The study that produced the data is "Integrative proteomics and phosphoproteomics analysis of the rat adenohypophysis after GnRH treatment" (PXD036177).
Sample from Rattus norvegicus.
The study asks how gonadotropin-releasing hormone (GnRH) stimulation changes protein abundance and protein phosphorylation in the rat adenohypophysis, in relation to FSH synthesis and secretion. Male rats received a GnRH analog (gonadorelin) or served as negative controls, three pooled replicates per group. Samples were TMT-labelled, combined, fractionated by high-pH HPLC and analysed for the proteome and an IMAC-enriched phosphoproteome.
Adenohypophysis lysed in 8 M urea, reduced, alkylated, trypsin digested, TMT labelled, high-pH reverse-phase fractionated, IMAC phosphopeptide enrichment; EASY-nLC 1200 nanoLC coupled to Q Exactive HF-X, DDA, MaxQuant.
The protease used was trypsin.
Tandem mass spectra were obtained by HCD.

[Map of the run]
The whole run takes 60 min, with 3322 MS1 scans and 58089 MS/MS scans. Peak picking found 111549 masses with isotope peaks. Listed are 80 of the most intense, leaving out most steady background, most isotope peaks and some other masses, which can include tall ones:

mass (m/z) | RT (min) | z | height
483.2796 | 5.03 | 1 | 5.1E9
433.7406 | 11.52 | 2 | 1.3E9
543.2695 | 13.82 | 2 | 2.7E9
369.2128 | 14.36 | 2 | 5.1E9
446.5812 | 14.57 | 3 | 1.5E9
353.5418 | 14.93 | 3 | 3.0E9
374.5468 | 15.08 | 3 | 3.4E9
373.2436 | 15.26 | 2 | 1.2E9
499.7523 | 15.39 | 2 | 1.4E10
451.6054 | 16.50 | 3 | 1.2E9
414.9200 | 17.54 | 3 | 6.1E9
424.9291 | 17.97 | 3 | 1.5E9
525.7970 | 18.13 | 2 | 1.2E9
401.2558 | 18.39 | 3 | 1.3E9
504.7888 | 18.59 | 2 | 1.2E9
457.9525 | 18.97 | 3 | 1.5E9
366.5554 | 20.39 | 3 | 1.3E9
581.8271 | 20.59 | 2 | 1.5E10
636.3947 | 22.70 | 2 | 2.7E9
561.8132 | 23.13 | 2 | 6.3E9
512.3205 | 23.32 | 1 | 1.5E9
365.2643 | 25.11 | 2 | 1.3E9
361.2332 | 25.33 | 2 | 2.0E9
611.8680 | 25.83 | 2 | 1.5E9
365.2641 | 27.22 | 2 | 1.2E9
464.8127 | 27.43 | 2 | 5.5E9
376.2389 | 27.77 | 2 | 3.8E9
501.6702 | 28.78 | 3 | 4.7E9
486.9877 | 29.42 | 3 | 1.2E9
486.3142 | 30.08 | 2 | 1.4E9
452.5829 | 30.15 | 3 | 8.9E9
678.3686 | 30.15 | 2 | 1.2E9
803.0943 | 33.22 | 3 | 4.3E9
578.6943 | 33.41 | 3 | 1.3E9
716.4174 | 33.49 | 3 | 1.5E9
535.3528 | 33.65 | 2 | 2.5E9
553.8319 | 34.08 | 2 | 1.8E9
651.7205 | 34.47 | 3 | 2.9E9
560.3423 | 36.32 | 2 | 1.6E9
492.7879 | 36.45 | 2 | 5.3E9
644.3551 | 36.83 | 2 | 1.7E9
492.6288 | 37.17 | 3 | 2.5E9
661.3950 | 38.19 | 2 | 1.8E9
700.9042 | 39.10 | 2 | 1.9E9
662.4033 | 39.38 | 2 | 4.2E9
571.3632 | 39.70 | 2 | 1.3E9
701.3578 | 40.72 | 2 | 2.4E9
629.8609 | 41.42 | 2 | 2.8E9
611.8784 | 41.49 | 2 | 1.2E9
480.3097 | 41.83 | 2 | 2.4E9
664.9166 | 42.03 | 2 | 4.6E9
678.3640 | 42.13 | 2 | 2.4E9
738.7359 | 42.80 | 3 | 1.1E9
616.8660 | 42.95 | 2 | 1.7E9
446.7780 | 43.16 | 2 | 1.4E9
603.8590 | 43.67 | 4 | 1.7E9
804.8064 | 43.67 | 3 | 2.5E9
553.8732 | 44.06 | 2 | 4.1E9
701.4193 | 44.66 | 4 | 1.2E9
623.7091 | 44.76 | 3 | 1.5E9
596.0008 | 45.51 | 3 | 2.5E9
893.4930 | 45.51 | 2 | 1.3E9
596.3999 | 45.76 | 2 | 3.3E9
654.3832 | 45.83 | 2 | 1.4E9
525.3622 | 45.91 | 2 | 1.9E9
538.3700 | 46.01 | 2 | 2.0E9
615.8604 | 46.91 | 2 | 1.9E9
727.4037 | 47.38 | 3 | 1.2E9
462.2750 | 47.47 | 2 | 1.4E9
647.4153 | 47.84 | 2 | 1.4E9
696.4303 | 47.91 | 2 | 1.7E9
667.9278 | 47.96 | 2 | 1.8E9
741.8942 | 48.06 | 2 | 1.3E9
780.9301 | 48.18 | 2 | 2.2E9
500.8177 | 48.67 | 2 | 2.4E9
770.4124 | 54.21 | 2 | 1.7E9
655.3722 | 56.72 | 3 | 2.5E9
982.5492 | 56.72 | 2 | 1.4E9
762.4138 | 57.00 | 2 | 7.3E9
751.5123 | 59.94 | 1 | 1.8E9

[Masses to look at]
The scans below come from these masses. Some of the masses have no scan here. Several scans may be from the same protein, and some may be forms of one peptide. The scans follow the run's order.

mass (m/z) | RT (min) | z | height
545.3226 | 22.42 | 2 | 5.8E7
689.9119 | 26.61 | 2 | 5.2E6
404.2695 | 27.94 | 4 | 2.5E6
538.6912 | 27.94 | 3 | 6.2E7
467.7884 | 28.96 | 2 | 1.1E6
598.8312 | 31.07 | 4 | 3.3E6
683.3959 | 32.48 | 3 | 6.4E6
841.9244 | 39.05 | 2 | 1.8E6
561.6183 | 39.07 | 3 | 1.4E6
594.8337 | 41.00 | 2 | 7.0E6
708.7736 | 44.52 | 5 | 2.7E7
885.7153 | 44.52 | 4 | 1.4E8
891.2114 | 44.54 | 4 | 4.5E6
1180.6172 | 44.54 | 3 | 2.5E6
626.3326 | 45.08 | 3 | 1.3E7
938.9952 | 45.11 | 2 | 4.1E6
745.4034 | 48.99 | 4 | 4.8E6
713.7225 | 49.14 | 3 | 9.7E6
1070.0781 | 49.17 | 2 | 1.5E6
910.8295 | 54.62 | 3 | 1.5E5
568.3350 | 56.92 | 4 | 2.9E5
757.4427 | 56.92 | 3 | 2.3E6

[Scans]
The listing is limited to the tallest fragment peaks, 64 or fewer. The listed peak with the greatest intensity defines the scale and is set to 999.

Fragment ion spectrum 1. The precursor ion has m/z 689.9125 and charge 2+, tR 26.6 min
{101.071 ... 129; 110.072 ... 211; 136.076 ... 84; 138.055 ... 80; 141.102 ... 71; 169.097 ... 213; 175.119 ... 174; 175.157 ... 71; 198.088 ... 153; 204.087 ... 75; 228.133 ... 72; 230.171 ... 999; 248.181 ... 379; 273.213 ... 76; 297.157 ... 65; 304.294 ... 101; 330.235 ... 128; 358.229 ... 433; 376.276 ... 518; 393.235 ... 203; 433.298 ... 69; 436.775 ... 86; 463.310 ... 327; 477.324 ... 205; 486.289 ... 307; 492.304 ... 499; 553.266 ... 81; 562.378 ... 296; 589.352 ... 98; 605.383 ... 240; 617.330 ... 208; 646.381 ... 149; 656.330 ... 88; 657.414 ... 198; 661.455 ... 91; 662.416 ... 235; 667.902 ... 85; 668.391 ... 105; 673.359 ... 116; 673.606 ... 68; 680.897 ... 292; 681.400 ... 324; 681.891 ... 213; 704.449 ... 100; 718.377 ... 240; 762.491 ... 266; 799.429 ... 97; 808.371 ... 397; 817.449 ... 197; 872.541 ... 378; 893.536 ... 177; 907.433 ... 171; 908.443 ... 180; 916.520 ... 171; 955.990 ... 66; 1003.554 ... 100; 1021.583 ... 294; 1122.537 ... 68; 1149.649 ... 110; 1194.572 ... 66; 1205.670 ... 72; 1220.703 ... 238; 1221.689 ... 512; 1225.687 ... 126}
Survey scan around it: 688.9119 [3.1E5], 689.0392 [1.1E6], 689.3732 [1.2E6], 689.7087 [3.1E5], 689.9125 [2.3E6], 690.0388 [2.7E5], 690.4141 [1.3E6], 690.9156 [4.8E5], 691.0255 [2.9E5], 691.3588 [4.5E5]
Peptide matches: {"(tmt)-QQMTVVSK(tmt)": "99%"}
From: Aminomethyltransferase (Amt, Q5XI85)
Assignments: 376.276 (y1 +K(tmt)) | 463.310 (y2 +S) | 562.378 (y3 +V) | 661.455 (y4 +V) | 762.491 (y5 +T) | 893.536 (y6 +M) | 1021.583 (y7 +Q) | 358.229 (b1 +(tmt)-Q) | 486.289 (b2 +Q) | 617.330 (b3 +M) | 718.377 (b4 +T) | 817.449 (b5 +V) | 916.520 (b6 +V) | 1003.554 (b7 +S) | 799.429 (b5-H2O) | 330.235 (a1) | 681.400 (precursor-NH3++) | 101.071 (immonium Q) | 230.171 (whole tag)

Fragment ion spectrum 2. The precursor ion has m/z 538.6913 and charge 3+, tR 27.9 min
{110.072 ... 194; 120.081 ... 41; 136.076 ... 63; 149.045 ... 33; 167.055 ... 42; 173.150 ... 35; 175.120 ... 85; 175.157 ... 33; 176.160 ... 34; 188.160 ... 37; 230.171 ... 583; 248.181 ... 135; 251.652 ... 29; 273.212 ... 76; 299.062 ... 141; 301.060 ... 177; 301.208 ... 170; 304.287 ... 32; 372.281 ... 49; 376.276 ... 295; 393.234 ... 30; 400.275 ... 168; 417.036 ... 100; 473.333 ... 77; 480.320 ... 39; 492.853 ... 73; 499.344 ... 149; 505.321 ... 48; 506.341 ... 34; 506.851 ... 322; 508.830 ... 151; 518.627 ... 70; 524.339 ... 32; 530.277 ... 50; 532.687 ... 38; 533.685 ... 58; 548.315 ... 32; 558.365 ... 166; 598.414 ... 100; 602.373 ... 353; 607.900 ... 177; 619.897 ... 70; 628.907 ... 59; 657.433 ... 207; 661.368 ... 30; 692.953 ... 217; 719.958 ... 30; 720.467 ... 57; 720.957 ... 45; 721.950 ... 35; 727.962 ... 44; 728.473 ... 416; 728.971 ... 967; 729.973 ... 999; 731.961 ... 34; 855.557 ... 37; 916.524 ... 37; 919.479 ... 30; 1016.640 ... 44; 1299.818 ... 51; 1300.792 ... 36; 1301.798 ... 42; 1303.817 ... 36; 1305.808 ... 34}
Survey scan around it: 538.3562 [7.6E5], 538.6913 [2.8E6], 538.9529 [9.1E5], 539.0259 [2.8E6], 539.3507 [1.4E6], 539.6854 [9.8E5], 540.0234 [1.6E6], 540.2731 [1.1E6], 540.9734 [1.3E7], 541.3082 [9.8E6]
Peptide matches: {"(tmt)-AVVVGK(tmt)PEK(tmt)": "99%"}
From: Haloacid dehalogenase-like hydrolase domain-containing protein 2 (Hdhd2, Q6QI86)
Assignments: 376.276 (y1 +K(tmt)) | 505.321 (y2 +E) | 602.373 (y3 +P) | 480.320 (y4++ +K(tmt)) | 508.830 (y5++ +G) | 558.365 (y6++ +V) | 607.900 (y7++ +V) | 657.433 (y8++ +V) | 301.208 (b1 +(tmt)-A) | 400.275 (b2 +V) | 499.344 (b3 +V) | 598.414 (b4 +V) | 506.851 (b6++ +GK(tmt)) | 619.897 (b8++ +PE) | 273.212 (a1) | 372.281 (a2) | 532.687 (precursor-H2O+++) | 230.171 (whole tag)

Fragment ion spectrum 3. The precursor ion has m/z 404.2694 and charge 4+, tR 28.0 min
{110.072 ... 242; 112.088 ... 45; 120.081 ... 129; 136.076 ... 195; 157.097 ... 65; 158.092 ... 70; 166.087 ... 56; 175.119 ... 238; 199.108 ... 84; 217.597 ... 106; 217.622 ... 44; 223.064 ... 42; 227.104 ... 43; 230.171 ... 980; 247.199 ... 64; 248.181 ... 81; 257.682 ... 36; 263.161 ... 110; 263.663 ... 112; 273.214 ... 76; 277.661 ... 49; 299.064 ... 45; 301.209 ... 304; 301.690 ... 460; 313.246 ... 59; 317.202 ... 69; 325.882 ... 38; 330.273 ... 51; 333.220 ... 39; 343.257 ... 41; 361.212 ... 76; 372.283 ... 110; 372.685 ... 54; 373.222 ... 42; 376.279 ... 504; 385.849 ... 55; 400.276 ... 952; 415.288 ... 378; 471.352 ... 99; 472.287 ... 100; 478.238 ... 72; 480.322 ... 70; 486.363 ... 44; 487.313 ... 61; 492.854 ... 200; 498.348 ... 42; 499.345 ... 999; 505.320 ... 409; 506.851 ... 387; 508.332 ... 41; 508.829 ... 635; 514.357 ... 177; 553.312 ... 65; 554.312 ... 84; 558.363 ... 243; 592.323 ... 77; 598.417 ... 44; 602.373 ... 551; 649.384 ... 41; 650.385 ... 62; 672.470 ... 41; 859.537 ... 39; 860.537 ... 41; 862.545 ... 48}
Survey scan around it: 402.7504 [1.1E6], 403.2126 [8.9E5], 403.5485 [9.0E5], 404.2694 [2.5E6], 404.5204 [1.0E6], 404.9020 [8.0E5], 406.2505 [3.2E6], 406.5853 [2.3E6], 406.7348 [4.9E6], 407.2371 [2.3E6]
Same neutral mass as scan 2, at another charge and at about the same time. The peaks in common include that scan's b4, b6++, y1, y2, y3, y4++, y5++ and y6++.
Peptide matches: {"(tmt)-AVVVGK(tmt)PEK(tmt)": "99%"}
From: Haloacid dehalogenase-like hydrolase domain-containing protein 2 (Hdhd2, Q6QI86)
Assignments: 376.279 (y1 +K(tmt)) | 505.320 (y2 +E) | 602.373 (y3 +P) | 301.690 (y3++) | 480.322 (y4++ +K(tmt)) | 508.829 (y5++ +G) | 558.363 (y6++ +V) | 301.209 (b1 +(tmt)-A) | 400.276 (b2 +V) | 499.345 (b3 +V) | 598.417 (b4 +V) | 506.851 (b6++ +GK(tmt)) | 487.313 (y2-H2O) | 273.214 (a1) | 372.283 (a2) | 471.352 (a3) | 157.097 (int VG) | 199.108 (int PE-CO) | 227.104 (int PE) | 415.288 (int GK(tmt)) | 514.357 (int VGK(tmt)) | 230.171 (whole tag)

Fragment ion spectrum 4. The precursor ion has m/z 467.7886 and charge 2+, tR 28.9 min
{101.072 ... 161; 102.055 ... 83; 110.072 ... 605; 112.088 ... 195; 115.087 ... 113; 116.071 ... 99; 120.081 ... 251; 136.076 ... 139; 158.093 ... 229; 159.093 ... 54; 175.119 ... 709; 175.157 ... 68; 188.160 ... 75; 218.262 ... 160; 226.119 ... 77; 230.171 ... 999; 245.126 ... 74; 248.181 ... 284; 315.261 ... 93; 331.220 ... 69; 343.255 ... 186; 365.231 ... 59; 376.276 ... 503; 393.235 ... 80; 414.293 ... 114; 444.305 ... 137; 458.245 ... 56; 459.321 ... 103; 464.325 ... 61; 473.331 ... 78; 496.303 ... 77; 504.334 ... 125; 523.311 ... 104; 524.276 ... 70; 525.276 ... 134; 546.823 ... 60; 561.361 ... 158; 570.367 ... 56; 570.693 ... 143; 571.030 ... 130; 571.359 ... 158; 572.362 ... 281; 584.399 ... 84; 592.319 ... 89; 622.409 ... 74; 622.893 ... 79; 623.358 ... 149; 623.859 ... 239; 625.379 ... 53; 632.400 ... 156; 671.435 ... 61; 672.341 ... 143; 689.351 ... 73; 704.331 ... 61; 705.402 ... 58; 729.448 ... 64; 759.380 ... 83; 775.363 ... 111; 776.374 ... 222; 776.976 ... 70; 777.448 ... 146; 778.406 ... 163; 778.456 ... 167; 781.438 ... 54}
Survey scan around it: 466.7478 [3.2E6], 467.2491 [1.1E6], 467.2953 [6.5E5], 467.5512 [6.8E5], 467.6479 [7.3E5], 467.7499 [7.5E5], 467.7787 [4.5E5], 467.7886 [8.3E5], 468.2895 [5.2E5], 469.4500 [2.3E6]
Peptide matches: unidentified

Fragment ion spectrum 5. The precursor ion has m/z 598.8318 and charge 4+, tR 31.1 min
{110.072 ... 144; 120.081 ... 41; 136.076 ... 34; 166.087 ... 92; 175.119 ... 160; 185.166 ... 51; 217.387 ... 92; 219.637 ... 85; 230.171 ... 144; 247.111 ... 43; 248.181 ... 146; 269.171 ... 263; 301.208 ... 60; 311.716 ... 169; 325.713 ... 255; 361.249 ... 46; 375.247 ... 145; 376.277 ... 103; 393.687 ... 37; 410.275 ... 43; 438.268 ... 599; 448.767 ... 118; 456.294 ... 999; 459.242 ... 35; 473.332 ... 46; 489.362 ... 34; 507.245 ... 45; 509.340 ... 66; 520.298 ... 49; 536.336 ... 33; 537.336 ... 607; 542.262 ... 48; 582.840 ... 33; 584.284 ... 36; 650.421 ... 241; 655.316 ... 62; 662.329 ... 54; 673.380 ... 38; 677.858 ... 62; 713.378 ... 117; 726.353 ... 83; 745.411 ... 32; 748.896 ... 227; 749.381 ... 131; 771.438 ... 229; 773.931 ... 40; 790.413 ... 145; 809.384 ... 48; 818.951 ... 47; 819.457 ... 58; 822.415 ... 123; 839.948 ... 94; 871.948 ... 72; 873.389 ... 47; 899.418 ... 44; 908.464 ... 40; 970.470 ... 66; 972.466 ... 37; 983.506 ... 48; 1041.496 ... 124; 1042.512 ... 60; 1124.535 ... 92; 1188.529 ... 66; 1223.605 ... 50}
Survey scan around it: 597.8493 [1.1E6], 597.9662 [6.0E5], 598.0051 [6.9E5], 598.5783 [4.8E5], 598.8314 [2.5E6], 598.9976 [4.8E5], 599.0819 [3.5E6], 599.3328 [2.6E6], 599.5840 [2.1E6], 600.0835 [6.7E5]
Peptide matches: {"(tmt)-AHVIVM(ox)AATNRPN(deam)SIDPALR": "90%", "(tmt)-AHVIVM(ox)AATN(deam)RPNSIDPALR": "5%"}
Localization is not certain.
From: Transitional endoplasmic reticulum ATPase (Vcp, P46462)
Assignments, taking the likeliest candidate: 175.119 (y1 +R) | 456.294 (y4 +PAL) | 771.438 (y7 +SID) | 677.858 (y12++) | 713.378 (y13++ +A) | 748.896 (y14++ +A) | 822.415 (y15++ +M(ox)) | 871.948 (y16++ +V) | 301.208 (b1 +(tmt)-A) | 438.268 (b2 +H) | 219.637 (b2++) | 537.336 (b3 +V) | 269.171 (b3++) | 650.421 (b4 +I) | 325.713 (b4++) | 375.247 (b5++ +V) | 448.767 (b6++ +M(ox)) | 790.413 (y15-CH4SO++) | 839.948 (y16-CH4SO++) | 745.411 (b12-NH3++) | 410.275 (a2) | 509.340 (a3) | 247.111 (int VM(ox)) | 110.072 (immonium H) | 230.171 (whole tag)

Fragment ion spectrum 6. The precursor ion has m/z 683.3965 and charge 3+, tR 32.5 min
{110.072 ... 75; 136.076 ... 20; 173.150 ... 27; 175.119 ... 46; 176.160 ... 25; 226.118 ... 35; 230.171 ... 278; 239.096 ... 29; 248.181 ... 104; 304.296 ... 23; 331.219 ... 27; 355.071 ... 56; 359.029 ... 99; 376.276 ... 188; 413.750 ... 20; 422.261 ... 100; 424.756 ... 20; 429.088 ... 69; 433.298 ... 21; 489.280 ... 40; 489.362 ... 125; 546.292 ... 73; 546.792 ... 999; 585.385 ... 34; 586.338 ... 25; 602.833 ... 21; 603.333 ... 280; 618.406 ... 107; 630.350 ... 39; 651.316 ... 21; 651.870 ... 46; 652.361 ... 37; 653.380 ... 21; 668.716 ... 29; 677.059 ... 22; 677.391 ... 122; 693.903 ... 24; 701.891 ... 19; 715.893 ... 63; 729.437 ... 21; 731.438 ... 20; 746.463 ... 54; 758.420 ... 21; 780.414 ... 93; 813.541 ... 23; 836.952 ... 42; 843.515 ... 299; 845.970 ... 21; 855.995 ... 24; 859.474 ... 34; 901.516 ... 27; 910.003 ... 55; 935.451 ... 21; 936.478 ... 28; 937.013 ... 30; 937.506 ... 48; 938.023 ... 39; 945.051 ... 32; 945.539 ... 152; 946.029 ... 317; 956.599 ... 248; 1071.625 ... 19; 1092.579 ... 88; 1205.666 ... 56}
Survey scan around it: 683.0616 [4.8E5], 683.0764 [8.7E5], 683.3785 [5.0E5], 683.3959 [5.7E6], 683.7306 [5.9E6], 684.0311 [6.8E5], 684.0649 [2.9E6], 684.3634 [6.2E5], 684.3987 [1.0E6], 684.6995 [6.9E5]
Peptide matches: {"(tmt)-TC(cam)K(tmt)EDLPQELK(tmt)": "99%"}
From: Tyrosine-protein kinase Fer (Fer, P09760)
Assignments: 376.276 (y1 +K(tmt)) | 489.362 (y2 +L) | 618.406 (y3 +E) | 746.463 (y4 +Q) | 843.515 (y5 +P) | 422.261 (y5++) | 956.599 (y6 +L) | 1071.625 (y7 +D) | 859.474 (y10++ +C(cam)K(tmt)E) | 331.219 (b1 +(tmt)-T) | 424.756 (b3++ +C(cam)K(tmt)) | 489.280 (b4++ +E) | 1092.579 (b5 +D) | 546.792 (b5++) | 1205.666 (b6 +L) | 603.333 (b6++) | 651.870 (b7++ +P) | 715.893 (b8++ +Q) | 780.414 (b9++ +E) | 836.952 (b10++ +L) | 729.437 (y4-NH3) | 413.750 (y5-NH3++) | 677.391 (precursor-H2O+++) | 226.118 (int PQ) | 230.171 (whole tag)

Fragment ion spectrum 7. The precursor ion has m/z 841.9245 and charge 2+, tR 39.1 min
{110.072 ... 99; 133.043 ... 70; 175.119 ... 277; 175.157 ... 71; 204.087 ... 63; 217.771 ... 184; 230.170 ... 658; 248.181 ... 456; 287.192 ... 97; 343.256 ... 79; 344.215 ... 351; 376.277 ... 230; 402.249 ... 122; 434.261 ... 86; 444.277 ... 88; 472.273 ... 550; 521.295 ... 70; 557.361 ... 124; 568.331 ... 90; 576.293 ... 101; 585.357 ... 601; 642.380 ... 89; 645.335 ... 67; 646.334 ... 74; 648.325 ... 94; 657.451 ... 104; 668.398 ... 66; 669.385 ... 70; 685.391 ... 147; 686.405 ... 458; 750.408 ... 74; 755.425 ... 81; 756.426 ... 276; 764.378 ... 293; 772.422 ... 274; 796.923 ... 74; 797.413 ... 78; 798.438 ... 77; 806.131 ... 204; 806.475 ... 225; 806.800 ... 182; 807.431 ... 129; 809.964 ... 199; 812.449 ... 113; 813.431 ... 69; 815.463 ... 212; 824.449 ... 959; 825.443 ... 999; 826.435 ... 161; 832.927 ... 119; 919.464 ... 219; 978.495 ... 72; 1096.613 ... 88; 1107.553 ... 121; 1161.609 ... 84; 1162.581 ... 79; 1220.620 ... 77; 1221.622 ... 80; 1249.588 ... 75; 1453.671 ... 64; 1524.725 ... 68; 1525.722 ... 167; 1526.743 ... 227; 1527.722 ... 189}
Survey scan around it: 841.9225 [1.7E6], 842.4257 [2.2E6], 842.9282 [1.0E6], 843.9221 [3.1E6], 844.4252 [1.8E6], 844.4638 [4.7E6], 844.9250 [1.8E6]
Peptide matches: {"(tmt)-GFSGADLTEIC(cam)QR": "90%"}
From: Transitional endoplasmic reticulum ATPase (Vcp, P46462)
Assignments: 175.119 (y1 +R) | 576.293 (y4 +IC(cam)Q) | 919.464 (y7 +LTE) | 1249.588 (y11) | 287.192 (b1 +(tmt)-G) | 434.261 (b2 +F) | 521.295 (b3 +S) | 764.378 (b6 +GAD) | 1107.553 (b9 +LTE) | 832.927 (precursor-H2O++) | 133.043 (immonium C(cam)) | 230.170 (whole tag)

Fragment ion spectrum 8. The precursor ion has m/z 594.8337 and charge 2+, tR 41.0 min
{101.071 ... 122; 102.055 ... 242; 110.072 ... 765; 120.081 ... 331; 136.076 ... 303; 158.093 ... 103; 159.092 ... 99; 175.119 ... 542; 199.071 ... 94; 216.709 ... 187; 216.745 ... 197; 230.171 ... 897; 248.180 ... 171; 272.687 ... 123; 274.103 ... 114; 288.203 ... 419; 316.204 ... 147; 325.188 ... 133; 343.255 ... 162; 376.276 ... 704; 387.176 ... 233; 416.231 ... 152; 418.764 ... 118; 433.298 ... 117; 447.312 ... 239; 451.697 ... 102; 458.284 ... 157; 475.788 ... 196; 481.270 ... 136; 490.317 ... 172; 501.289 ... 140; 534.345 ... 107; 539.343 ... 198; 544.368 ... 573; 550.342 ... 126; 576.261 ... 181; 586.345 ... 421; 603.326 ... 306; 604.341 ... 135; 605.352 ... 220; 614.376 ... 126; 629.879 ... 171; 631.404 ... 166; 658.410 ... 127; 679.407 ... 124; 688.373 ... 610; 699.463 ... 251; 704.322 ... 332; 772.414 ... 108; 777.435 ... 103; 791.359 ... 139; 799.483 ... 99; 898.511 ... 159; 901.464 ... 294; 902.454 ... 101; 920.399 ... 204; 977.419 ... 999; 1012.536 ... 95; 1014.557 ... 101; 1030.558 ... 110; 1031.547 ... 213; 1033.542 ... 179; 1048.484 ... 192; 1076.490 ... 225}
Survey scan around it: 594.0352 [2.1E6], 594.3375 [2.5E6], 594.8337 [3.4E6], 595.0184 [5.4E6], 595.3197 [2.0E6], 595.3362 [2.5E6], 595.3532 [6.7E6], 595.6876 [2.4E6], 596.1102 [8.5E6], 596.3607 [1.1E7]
Peptide matches: {"(tmt)-LQDWELR": "98%"}
From: Tyrosine-protein kinase Fer (Fer, P09760)
Assignments: 175.119 (y1 +R) | 288.203 (y2 +L) | 603.326 (y4 +WE) | 343.255 (b1 +(tmt)-L) | 586.345 (b3 +QD) | 772.414 (b4 +W) | 901.464 (b5 +E) | 1014.557 (b6 +L) | 158.093 (y1-NH3) | 101.071 (immonium Q) | 102.055 (immonium E) | 159.092 (immonium W) | 230.171 (whole tag)
Apparently also in the isolation window: (tmt)-EVTEPLNLNPAK(tmt), charge 3, m/z 595.02; its peaks: 376.276 (y1) | 447.312 (y2) | 458.284 (b2) | 544.368 (y3) | 658.410 (y4) | 688.373 (b4) | 898.511 (b6)

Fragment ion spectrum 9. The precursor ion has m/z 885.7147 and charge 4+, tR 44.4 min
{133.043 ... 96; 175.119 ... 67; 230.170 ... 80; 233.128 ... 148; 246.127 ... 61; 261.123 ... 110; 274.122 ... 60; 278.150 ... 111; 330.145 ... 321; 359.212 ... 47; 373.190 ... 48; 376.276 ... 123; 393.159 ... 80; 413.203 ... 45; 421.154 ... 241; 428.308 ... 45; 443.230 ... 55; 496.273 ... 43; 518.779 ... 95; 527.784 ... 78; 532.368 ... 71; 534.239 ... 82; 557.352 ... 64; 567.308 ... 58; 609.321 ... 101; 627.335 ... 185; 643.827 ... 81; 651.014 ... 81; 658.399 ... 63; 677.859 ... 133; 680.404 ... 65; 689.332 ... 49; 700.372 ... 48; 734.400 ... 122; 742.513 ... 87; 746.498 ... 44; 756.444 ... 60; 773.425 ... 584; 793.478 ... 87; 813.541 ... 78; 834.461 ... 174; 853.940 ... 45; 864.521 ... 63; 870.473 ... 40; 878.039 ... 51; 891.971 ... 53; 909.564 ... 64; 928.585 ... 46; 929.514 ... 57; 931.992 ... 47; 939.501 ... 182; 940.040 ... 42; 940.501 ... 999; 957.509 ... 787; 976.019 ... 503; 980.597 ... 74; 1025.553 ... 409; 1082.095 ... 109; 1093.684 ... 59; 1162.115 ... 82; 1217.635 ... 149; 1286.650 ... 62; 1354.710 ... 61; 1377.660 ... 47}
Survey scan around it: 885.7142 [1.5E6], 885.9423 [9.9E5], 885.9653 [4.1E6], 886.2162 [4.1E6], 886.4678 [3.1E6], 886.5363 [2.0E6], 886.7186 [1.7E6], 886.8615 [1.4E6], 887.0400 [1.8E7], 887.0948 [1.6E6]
Peptide matches: {"(tmt)-VVETDPSPYC(cam)IVAPDTVIHC(cam)EGEPIK(tmt)R": "99%"}
From: Transitional endoplasmic reticulum ATPase (Vcp, P46462)
Assignments: 175.119 (y1 +R) | 742.513 (y4 +PIK(tmt)) | 928.585 (y6 +GE) | 1354.710 (y9 +HC(cam)E) | 677.859 (y9++) | 734.400 (y10++ +I) | 834.461 (y12++ +TV) | 891.971 (y13++ +D) | 940.501 (y14++ +P) | 627.335 (y14+++) | 976.019 (y15++ +A) | 651.014 (y15+++) | 1025.553 (y16++ +V) | 1082.095 (y17++ +I) | 428.308 (b2 +(tmt)-VV) | 557.352 (b3 +E) | 658.399 (b4 +T) | 773.425 (b5 +D) | 870.473 (b6 +P) | 957.509 (b7 +S) | 1217.635 (b9 +PY) | 1377.660 (b10 +C(cam)) | 931.992 (y14-NH3++) | 939.501 (b7-H2O) | 929.514 (a7) | 233.128 (int PY-CO) | 246.127 (int C(cam)I-CO) | 261.123 (int PY) | 274.122 (int C(cam)I) | 373.190 (int C(cam)IV) | 413.203 (int PDTV) | 421.154 (int PYC(cam)) | 534.239 (int PYC(cam)I) | 133.043 (immonium C(cam)) | 230.170 (whole tag)

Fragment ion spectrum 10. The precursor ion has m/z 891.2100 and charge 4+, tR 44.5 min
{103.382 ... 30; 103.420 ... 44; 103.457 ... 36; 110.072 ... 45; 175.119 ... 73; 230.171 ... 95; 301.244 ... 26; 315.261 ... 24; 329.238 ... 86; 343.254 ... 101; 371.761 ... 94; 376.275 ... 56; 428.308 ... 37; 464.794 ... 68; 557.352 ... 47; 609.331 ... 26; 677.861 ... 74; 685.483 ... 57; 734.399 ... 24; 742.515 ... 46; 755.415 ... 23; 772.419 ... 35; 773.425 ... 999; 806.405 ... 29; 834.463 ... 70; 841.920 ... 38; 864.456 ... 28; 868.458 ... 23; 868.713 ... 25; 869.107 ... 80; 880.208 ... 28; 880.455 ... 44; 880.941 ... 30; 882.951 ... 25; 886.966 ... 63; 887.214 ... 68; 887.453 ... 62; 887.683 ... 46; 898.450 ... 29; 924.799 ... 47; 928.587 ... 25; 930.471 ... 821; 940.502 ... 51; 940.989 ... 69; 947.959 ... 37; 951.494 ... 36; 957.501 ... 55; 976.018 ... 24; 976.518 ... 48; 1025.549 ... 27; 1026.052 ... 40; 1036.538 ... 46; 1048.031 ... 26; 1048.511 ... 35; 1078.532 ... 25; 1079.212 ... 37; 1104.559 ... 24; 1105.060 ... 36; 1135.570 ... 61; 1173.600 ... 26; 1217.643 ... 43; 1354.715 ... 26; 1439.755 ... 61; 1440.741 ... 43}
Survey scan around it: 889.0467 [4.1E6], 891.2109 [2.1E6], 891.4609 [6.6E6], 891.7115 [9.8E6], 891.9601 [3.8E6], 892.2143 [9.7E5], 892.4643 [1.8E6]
Peptide matches: unknown

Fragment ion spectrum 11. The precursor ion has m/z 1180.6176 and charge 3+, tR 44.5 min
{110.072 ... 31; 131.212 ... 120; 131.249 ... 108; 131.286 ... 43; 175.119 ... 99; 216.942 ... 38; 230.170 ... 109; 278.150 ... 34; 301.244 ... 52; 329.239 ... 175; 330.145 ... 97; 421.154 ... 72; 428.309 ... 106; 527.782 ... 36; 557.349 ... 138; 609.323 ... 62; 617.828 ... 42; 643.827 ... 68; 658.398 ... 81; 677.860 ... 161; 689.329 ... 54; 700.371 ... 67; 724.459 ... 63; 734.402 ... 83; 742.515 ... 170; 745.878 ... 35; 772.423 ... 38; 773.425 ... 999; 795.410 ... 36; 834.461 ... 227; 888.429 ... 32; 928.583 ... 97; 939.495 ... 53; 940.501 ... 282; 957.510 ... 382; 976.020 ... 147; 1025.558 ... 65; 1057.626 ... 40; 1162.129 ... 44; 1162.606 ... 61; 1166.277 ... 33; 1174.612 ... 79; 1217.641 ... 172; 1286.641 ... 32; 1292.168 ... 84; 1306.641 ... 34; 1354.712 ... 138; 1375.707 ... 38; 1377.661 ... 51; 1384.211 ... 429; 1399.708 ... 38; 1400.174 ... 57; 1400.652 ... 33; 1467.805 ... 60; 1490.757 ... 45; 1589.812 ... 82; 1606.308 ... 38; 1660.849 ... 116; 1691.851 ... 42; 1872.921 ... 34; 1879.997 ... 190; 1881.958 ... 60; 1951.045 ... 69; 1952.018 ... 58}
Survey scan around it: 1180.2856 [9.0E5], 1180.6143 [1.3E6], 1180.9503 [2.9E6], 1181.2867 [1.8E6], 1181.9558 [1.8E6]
Same neutral mass as scan 9, at another charge and at about the same time. Recurring here: scan 9's y6, y9, y9++, y10++, y12++, y14++, y15++ and y16++.
Peptide matches: {"(tmt)-VVETDPSPYC(cam)IVAPDTVIHC(cam)EGEPIK(tmt)R": "99%"}
From: Transitional endoplasmic reticulum ATPase (Vcp, P46462)
Assignments: 175.119 (y1 +R) | 742.515 (y4 +PIK(tmt)) | 928.583 (y6 +GE) | 1057.626 (y7 +E) | 1354.712 (y9 +HC(cam)) | 677.860 (y9++) | 1467.805 (y10 +I) | 734.402 (y10++) | 834.461 (y12++ +TV) | 1879.997 (y14 +PD) | 940.501 (y14++) | 1951.045 (y15 +A) | 976.020 (y15++) | 1025.558 (y16++ +V) | 1292.168 (y20++) | 1384.211 (y22++ +PS) | 1606.308 (y26++) | 329.239 (b1 +(tmt)-V) | 428.309 (b2 +V) | 557.349 (b3 +E) | 658.398 (b4 +T) | 773.425 (b5 +D) | 957.510 (b7 +PS) | 1217.641 (b9 +PY) | 1377.661 (b10 +C(cam)) | 1490.757 (b11 +I) | 1589.812 (b12 +V) | 1660.849 (b13 +A) | 1872.921 (b15 +PD) | 1306.641 (b21++) | 1375.707 (y22-NH3++) | 939.495 (b7-H2O) | 301.244 (a1) | 1174.612 (precursor-H2O+++) | 421.154 (int PYC(cam)) | 110.072 (immonium H) | 230.170 (whole tag)

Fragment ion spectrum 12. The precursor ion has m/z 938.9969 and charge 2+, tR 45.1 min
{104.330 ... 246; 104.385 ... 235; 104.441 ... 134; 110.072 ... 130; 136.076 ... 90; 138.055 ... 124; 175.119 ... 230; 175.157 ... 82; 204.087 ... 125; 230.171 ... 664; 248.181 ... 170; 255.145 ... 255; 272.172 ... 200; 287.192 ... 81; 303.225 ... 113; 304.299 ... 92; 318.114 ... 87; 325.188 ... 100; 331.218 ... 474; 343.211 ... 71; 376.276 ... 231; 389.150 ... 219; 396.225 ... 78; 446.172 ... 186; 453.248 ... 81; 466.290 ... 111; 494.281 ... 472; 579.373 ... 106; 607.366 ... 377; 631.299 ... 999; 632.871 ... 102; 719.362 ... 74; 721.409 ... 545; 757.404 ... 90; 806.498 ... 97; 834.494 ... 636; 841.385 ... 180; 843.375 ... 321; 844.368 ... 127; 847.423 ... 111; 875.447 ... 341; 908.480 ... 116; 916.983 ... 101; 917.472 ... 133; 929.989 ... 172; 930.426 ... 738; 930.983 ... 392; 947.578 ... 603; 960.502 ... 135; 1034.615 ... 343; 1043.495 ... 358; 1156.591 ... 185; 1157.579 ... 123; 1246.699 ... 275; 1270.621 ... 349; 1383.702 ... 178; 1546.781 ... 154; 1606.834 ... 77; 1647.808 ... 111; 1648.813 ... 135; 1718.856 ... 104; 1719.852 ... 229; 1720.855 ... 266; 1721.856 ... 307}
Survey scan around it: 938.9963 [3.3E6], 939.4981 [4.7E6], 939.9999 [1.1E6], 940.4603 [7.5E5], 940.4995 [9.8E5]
Peptide matches: {"(tmt)-TYLNLISPDC(cam)QAPR": "99%"}
From: Transcobalamin-2 (Tcn2, Q9R0D6)
Assignments: 175.119 (y1 +R) | 272.172 (y2 +P) | 343.211 (y3 +A) | 631.299 (y5 +C(cam)Q) | 843.375 (y7 +PD) | 1043.495 (y9 +IS) | 1156.591 (y10 +L) | 1270.621 (y11 +N) | 1383.702 (y12 +L) | 1546.781 (y13 +Y) | 331.218 (b1 +(tmt)-T) | 494.281 (b2 +Y) | 607.366 (b3 +L) | 721.409 (b4 +N) | 834.494 (b5 +L) | 947.578 (b6 +I) | 1034.615 (b7 +S) | 1246.699 (b9 +PD) | 255.145 (y2-NH3) | 303.225 (a1) | 466.290 (a2) | 579.373 (a3) | 806.498 (a5) | 929.989 (precursor-H2O++) | 136.076 (immonium Y) | 230.171 (whole tag)

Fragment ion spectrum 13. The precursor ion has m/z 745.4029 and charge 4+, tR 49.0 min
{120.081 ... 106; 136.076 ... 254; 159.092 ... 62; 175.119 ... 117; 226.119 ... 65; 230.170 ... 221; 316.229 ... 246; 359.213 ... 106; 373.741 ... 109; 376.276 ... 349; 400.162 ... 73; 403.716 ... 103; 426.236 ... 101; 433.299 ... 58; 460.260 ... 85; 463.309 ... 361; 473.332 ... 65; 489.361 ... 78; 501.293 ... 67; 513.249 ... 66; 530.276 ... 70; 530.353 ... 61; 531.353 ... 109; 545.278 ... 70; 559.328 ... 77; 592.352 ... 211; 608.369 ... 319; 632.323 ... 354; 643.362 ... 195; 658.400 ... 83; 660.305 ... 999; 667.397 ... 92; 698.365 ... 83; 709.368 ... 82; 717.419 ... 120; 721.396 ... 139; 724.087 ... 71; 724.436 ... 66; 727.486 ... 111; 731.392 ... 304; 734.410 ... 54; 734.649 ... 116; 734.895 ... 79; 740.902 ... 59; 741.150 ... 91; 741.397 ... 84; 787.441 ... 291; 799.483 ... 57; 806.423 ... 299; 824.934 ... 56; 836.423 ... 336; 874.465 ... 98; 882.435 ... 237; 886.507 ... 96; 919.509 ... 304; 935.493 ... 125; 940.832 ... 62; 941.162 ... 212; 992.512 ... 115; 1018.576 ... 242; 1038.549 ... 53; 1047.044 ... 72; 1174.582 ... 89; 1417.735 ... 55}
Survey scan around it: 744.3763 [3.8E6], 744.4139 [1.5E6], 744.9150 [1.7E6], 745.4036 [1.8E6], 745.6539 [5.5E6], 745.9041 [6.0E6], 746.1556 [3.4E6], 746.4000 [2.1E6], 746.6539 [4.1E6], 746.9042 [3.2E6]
Peptide matches: {"(tmt)-ETVVEVPQVTWEDIGGLEDVK(tmt)R, carrying a sodium ion in place of a proton (+21.982 Da) at an undetermined site": "90%"}
From: Transitional endoplasmic reticulum ATPase (Vcp, P46462)
Assignments: 175.119 (y1 +R) | 316.229 (y3++ +VK(tmt)) | 373.741 (y4++ +D) | 608.369 (y9++) | 741.397 (y11++ +E(na)D) | 1047.044 (y16++) | 698.365 (y16+++) | 731.392 (y17+++ +V) | 359.213 (b1 +(tmt)-E) | 460.260 (b2 +T) | 559.328 (b3 +V) | 658.400 (b4 +V) | 787.441 (b5 +E) | 886.507 (b6 +V) | 1038.549 (y16-NH3++) | 740.902 (precursor-H2O++++) | 741.150 (precursor-NH3++++) | 426.236 (int PQVT) | 159.092 (immonium W) | 230.170 (whole tag)

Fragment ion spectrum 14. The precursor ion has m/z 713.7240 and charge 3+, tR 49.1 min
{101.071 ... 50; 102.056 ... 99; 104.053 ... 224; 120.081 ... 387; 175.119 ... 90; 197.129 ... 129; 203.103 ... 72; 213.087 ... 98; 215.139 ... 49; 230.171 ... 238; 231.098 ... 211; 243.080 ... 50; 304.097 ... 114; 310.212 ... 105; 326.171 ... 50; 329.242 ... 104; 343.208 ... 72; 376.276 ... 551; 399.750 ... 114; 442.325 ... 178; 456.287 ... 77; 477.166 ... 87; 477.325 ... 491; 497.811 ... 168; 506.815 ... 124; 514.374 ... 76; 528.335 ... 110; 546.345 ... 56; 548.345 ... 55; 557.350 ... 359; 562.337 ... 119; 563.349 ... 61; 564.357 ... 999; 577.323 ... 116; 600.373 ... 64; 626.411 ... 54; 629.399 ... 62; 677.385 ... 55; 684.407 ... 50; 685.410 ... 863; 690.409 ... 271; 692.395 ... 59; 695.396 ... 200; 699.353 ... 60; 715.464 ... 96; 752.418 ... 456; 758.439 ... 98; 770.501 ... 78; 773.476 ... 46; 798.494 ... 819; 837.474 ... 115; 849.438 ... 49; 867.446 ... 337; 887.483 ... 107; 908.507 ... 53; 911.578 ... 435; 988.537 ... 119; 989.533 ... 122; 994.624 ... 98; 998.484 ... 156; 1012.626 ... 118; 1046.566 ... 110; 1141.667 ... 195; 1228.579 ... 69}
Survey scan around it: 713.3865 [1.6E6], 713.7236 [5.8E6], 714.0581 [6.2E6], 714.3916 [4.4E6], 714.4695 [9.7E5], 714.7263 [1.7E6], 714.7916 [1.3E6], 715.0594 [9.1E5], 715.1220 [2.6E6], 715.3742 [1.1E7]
Peptide matches: {"(tmt)-VIN(deam)QILTEMDGMSTK(tmt)": "99%"}
From: Transitional endoplasmic reticulum ATPase (Vcp, P46462)
Assignments: 376.276 (y1 +K(tmt)) | 477.325 (y2 +T) | 564.357 (y3 +S) | 695.396 (y4 +M) | 752.418 (y5 +G) | 867.446 (y6 +D) | 998.484 (y7 +M) | 1228.579 (y9 +TE) | 329.242 (b1 +(tmt)-V) | 442.325 (b2 +I) | 557.350 (b3 +N(deam)) | 685.410 (b4 +Q) | 798.494 (b5 +I) | 911.578 (b6 +L) | 1012.626 (b7 +T) | 1141.667 (b8 +E) | 546.345 (y3-H2O) | 677.385 (y4-H2O) | 849.438 (y6-H2O) | 994.624 (b7-H2O) | 770.501 (a5) | 197.129 (int LT-H2O) | 203.103 (int TE-CO) | 213.087 (int TE-H2O) | 215.139 (int LT) | 231.098 (int TE) | 304.097 (int MDG) | 477.166 (int TEMD) | 101.071 (immonium Q) | 102.056 (immonium E) | 104.053 (immonium M) | 230.171 (whole tag)

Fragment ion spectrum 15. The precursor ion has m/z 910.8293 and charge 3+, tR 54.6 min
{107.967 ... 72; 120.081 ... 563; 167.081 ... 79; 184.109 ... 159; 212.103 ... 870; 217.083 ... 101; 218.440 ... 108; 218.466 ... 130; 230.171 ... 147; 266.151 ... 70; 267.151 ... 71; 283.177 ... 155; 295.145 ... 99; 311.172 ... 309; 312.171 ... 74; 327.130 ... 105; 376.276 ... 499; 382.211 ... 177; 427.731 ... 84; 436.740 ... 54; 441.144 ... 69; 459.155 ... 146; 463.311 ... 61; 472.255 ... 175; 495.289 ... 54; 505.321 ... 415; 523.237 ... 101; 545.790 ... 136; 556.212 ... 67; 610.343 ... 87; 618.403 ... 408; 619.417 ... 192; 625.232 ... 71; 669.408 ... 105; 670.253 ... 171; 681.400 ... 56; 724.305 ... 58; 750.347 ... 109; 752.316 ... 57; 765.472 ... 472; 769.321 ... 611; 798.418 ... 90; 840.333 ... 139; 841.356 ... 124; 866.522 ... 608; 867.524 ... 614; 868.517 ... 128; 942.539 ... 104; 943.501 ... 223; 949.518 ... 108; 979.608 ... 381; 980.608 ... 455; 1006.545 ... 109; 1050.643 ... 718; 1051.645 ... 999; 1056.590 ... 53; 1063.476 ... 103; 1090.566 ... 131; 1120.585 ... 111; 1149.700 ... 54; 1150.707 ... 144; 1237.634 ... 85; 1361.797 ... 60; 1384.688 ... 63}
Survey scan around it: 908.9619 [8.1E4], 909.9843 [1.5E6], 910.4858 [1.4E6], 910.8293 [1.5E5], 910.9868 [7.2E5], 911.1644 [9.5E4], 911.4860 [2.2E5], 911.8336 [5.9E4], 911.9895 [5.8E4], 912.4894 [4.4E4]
Peptide matches: {"(tmt)-AVANETGAFFFLINGPEIM(ox)SK(tmt)": "99%"}
From: Transitional endoplasmic reticulum ATPase (Vcp, P46462)
Assignments: 376.276 (y1 +K(tmt)) | 463.311 (y2 +S) | 610.343 (y3 +M(ox)) | 949.518 (y6 +PEI) | 1006.545 (y7 +G) | 1120.585 (y8 +N) | 943.501 (b8) | 1090.566 (b9 +F) | 1237.634 (b10 +F) | 1384.688 (b11 +F) | 942.539 (y7-CH4SO) | 1056.590 (y8-CH4SO) | 798.418 (b6-NH3) | 120.081 (immonium F) | 230.171 (whole tag)

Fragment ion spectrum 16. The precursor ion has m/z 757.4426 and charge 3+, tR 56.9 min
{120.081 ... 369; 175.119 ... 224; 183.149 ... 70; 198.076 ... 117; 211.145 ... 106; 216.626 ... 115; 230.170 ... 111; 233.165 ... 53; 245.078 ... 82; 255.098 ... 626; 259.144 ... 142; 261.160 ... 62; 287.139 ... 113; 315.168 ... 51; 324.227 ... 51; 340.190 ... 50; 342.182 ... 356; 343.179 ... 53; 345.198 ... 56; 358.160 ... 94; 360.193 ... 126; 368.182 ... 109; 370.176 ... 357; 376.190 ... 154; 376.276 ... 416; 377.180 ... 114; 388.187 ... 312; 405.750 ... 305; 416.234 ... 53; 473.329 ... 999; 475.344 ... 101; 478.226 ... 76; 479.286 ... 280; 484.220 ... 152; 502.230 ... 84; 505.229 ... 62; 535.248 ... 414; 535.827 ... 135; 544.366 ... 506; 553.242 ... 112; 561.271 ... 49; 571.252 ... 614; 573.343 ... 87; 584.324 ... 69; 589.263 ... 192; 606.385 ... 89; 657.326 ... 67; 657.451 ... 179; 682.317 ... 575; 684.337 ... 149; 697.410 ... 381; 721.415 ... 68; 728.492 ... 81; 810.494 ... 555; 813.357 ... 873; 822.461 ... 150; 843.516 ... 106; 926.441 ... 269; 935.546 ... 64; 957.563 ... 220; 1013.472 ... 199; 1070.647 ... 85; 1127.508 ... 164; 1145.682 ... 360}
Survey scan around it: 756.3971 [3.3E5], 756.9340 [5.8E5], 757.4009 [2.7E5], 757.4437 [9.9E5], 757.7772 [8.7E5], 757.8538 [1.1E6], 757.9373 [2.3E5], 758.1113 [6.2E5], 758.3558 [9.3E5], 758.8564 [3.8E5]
Peptide matches: {"(tmt)-N(deam)APAIIFIDELDAIAPK(tmt)": "99%"}
From: Transitional endoplasmic reticulum ATPase (Vcp, P46462)
Assignments: 376.276 (y1 +K(tmt)) | 473.329 (y2 +P) | 544.366 (y3 +A) | 657.451 (y4 +I) | 728.492 (y5 +A) | 843.516 (y6 +D) | 345.198 (b1 +(tmt)-N(deam)) | 416.234 (b2 +A) | 584.324 (b4 +PA) | 697.410 (b5 +I) | 810.494 (b6 +I) | 957.563 (b7 +F) | 1070.647 (b8 +I) | 358.160 (int IDE) | 376.190 (int FID) | 505.229 (int FIDE) | 120.081 (immonium F) | 230.170 (whole tag)

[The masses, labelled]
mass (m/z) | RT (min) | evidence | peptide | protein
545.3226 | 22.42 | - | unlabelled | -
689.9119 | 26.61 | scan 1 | (tmt)-QQMTVVSK(tmt) | Amt
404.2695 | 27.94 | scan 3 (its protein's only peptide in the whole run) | (tmt)-AVVVGK(tmt)PEK(tmt) | Hdhd2 (rests on one peptide)
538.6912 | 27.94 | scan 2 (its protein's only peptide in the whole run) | (tmt)-AVVVGK(tmt)PEK(tmt) | Hdhd2 (rests on one peptide)
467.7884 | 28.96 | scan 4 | unlabelled | -
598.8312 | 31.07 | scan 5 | (tmt)-AHVIVM(ox)AATNRPN(deam)SIDPALR (site uncertain) | Vcp
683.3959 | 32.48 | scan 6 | (tmt)-TC(cam)K(tmt)EDLPQELK(tmt) | Fer
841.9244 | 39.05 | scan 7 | (tmt)-GFSGADLTEIC(cam)QR | Vcp
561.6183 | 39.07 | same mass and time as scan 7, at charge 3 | (tmt)-GFSGADLTEIC(cam)QR | Vcp
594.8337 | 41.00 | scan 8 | (tmt)-LQDWELR | Fer
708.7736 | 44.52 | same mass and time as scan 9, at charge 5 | (tmt)-VVETDPSPYC(cam)IVAPDTVIHC(cam)EGEPIK(tmt)R | Vcp
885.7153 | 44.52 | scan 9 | (tmt)-VVETDPSPYC(cam)IVAPDTVIHC(cam)EGEPIK(tmt)R | Vcp
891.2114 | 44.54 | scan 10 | unlabelled | -
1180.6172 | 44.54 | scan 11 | (tmt)-VVETDPSPYC(cam)IVAPDTVIHC(cam)EGEPIK(tmt)R | Vcp
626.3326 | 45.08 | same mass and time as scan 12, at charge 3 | (tmt)-TYLNLISPDC(cam)QAPR | Tcn2
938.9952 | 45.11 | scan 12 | (tmt)-TYLNLISPDC(cam)QAPR | Tcn2
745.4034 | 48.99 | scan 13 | (tmt)-ETVVEVPQVTWEDIGGLEDVK(tmt)R, carrying a sodium ion in place of a proton (+21.982 Da) at an undetermined site | Vcp
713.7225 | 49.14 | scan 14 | (tmt)-VIN(deam)QILTEMDGMSTK(tmt) | Vcp
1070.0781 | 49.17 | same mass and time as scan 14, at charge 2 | (tmt)-VIN(deam)QILTEMDGMSTK(tmt) | Vcp
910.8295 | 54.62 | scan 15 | (tmt)-AVANETGAFFFLINGPEIM(ox)SK(tmt) | Vcp
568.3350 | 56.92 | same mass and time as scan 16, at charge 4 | (tmt)-N(deam)APAIIFIDELDAIAPK(tmt) | Vcp
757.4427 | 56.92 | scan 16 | (tmt)-N(deam)APAIIFIDELDAIAPK(tmt) | Vcp

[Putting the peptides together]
- Scans 5, 7, 9, 11, 13, 14, 15 and 16: 7 peptides of Transitional endoplasmic reticulum ATPase (Vcp, P46462). These scans cover residues 165-191, 257-277, 296-312, 339-358, 466-487, 600-614 and 681-693 of its 806 residues.
- Scans 6 and 8: 2 peptides of Tyrosine-protein kinase Fer (Fer, P09760). These scans cover residues 17-23 and 593-603 of its 823 residues.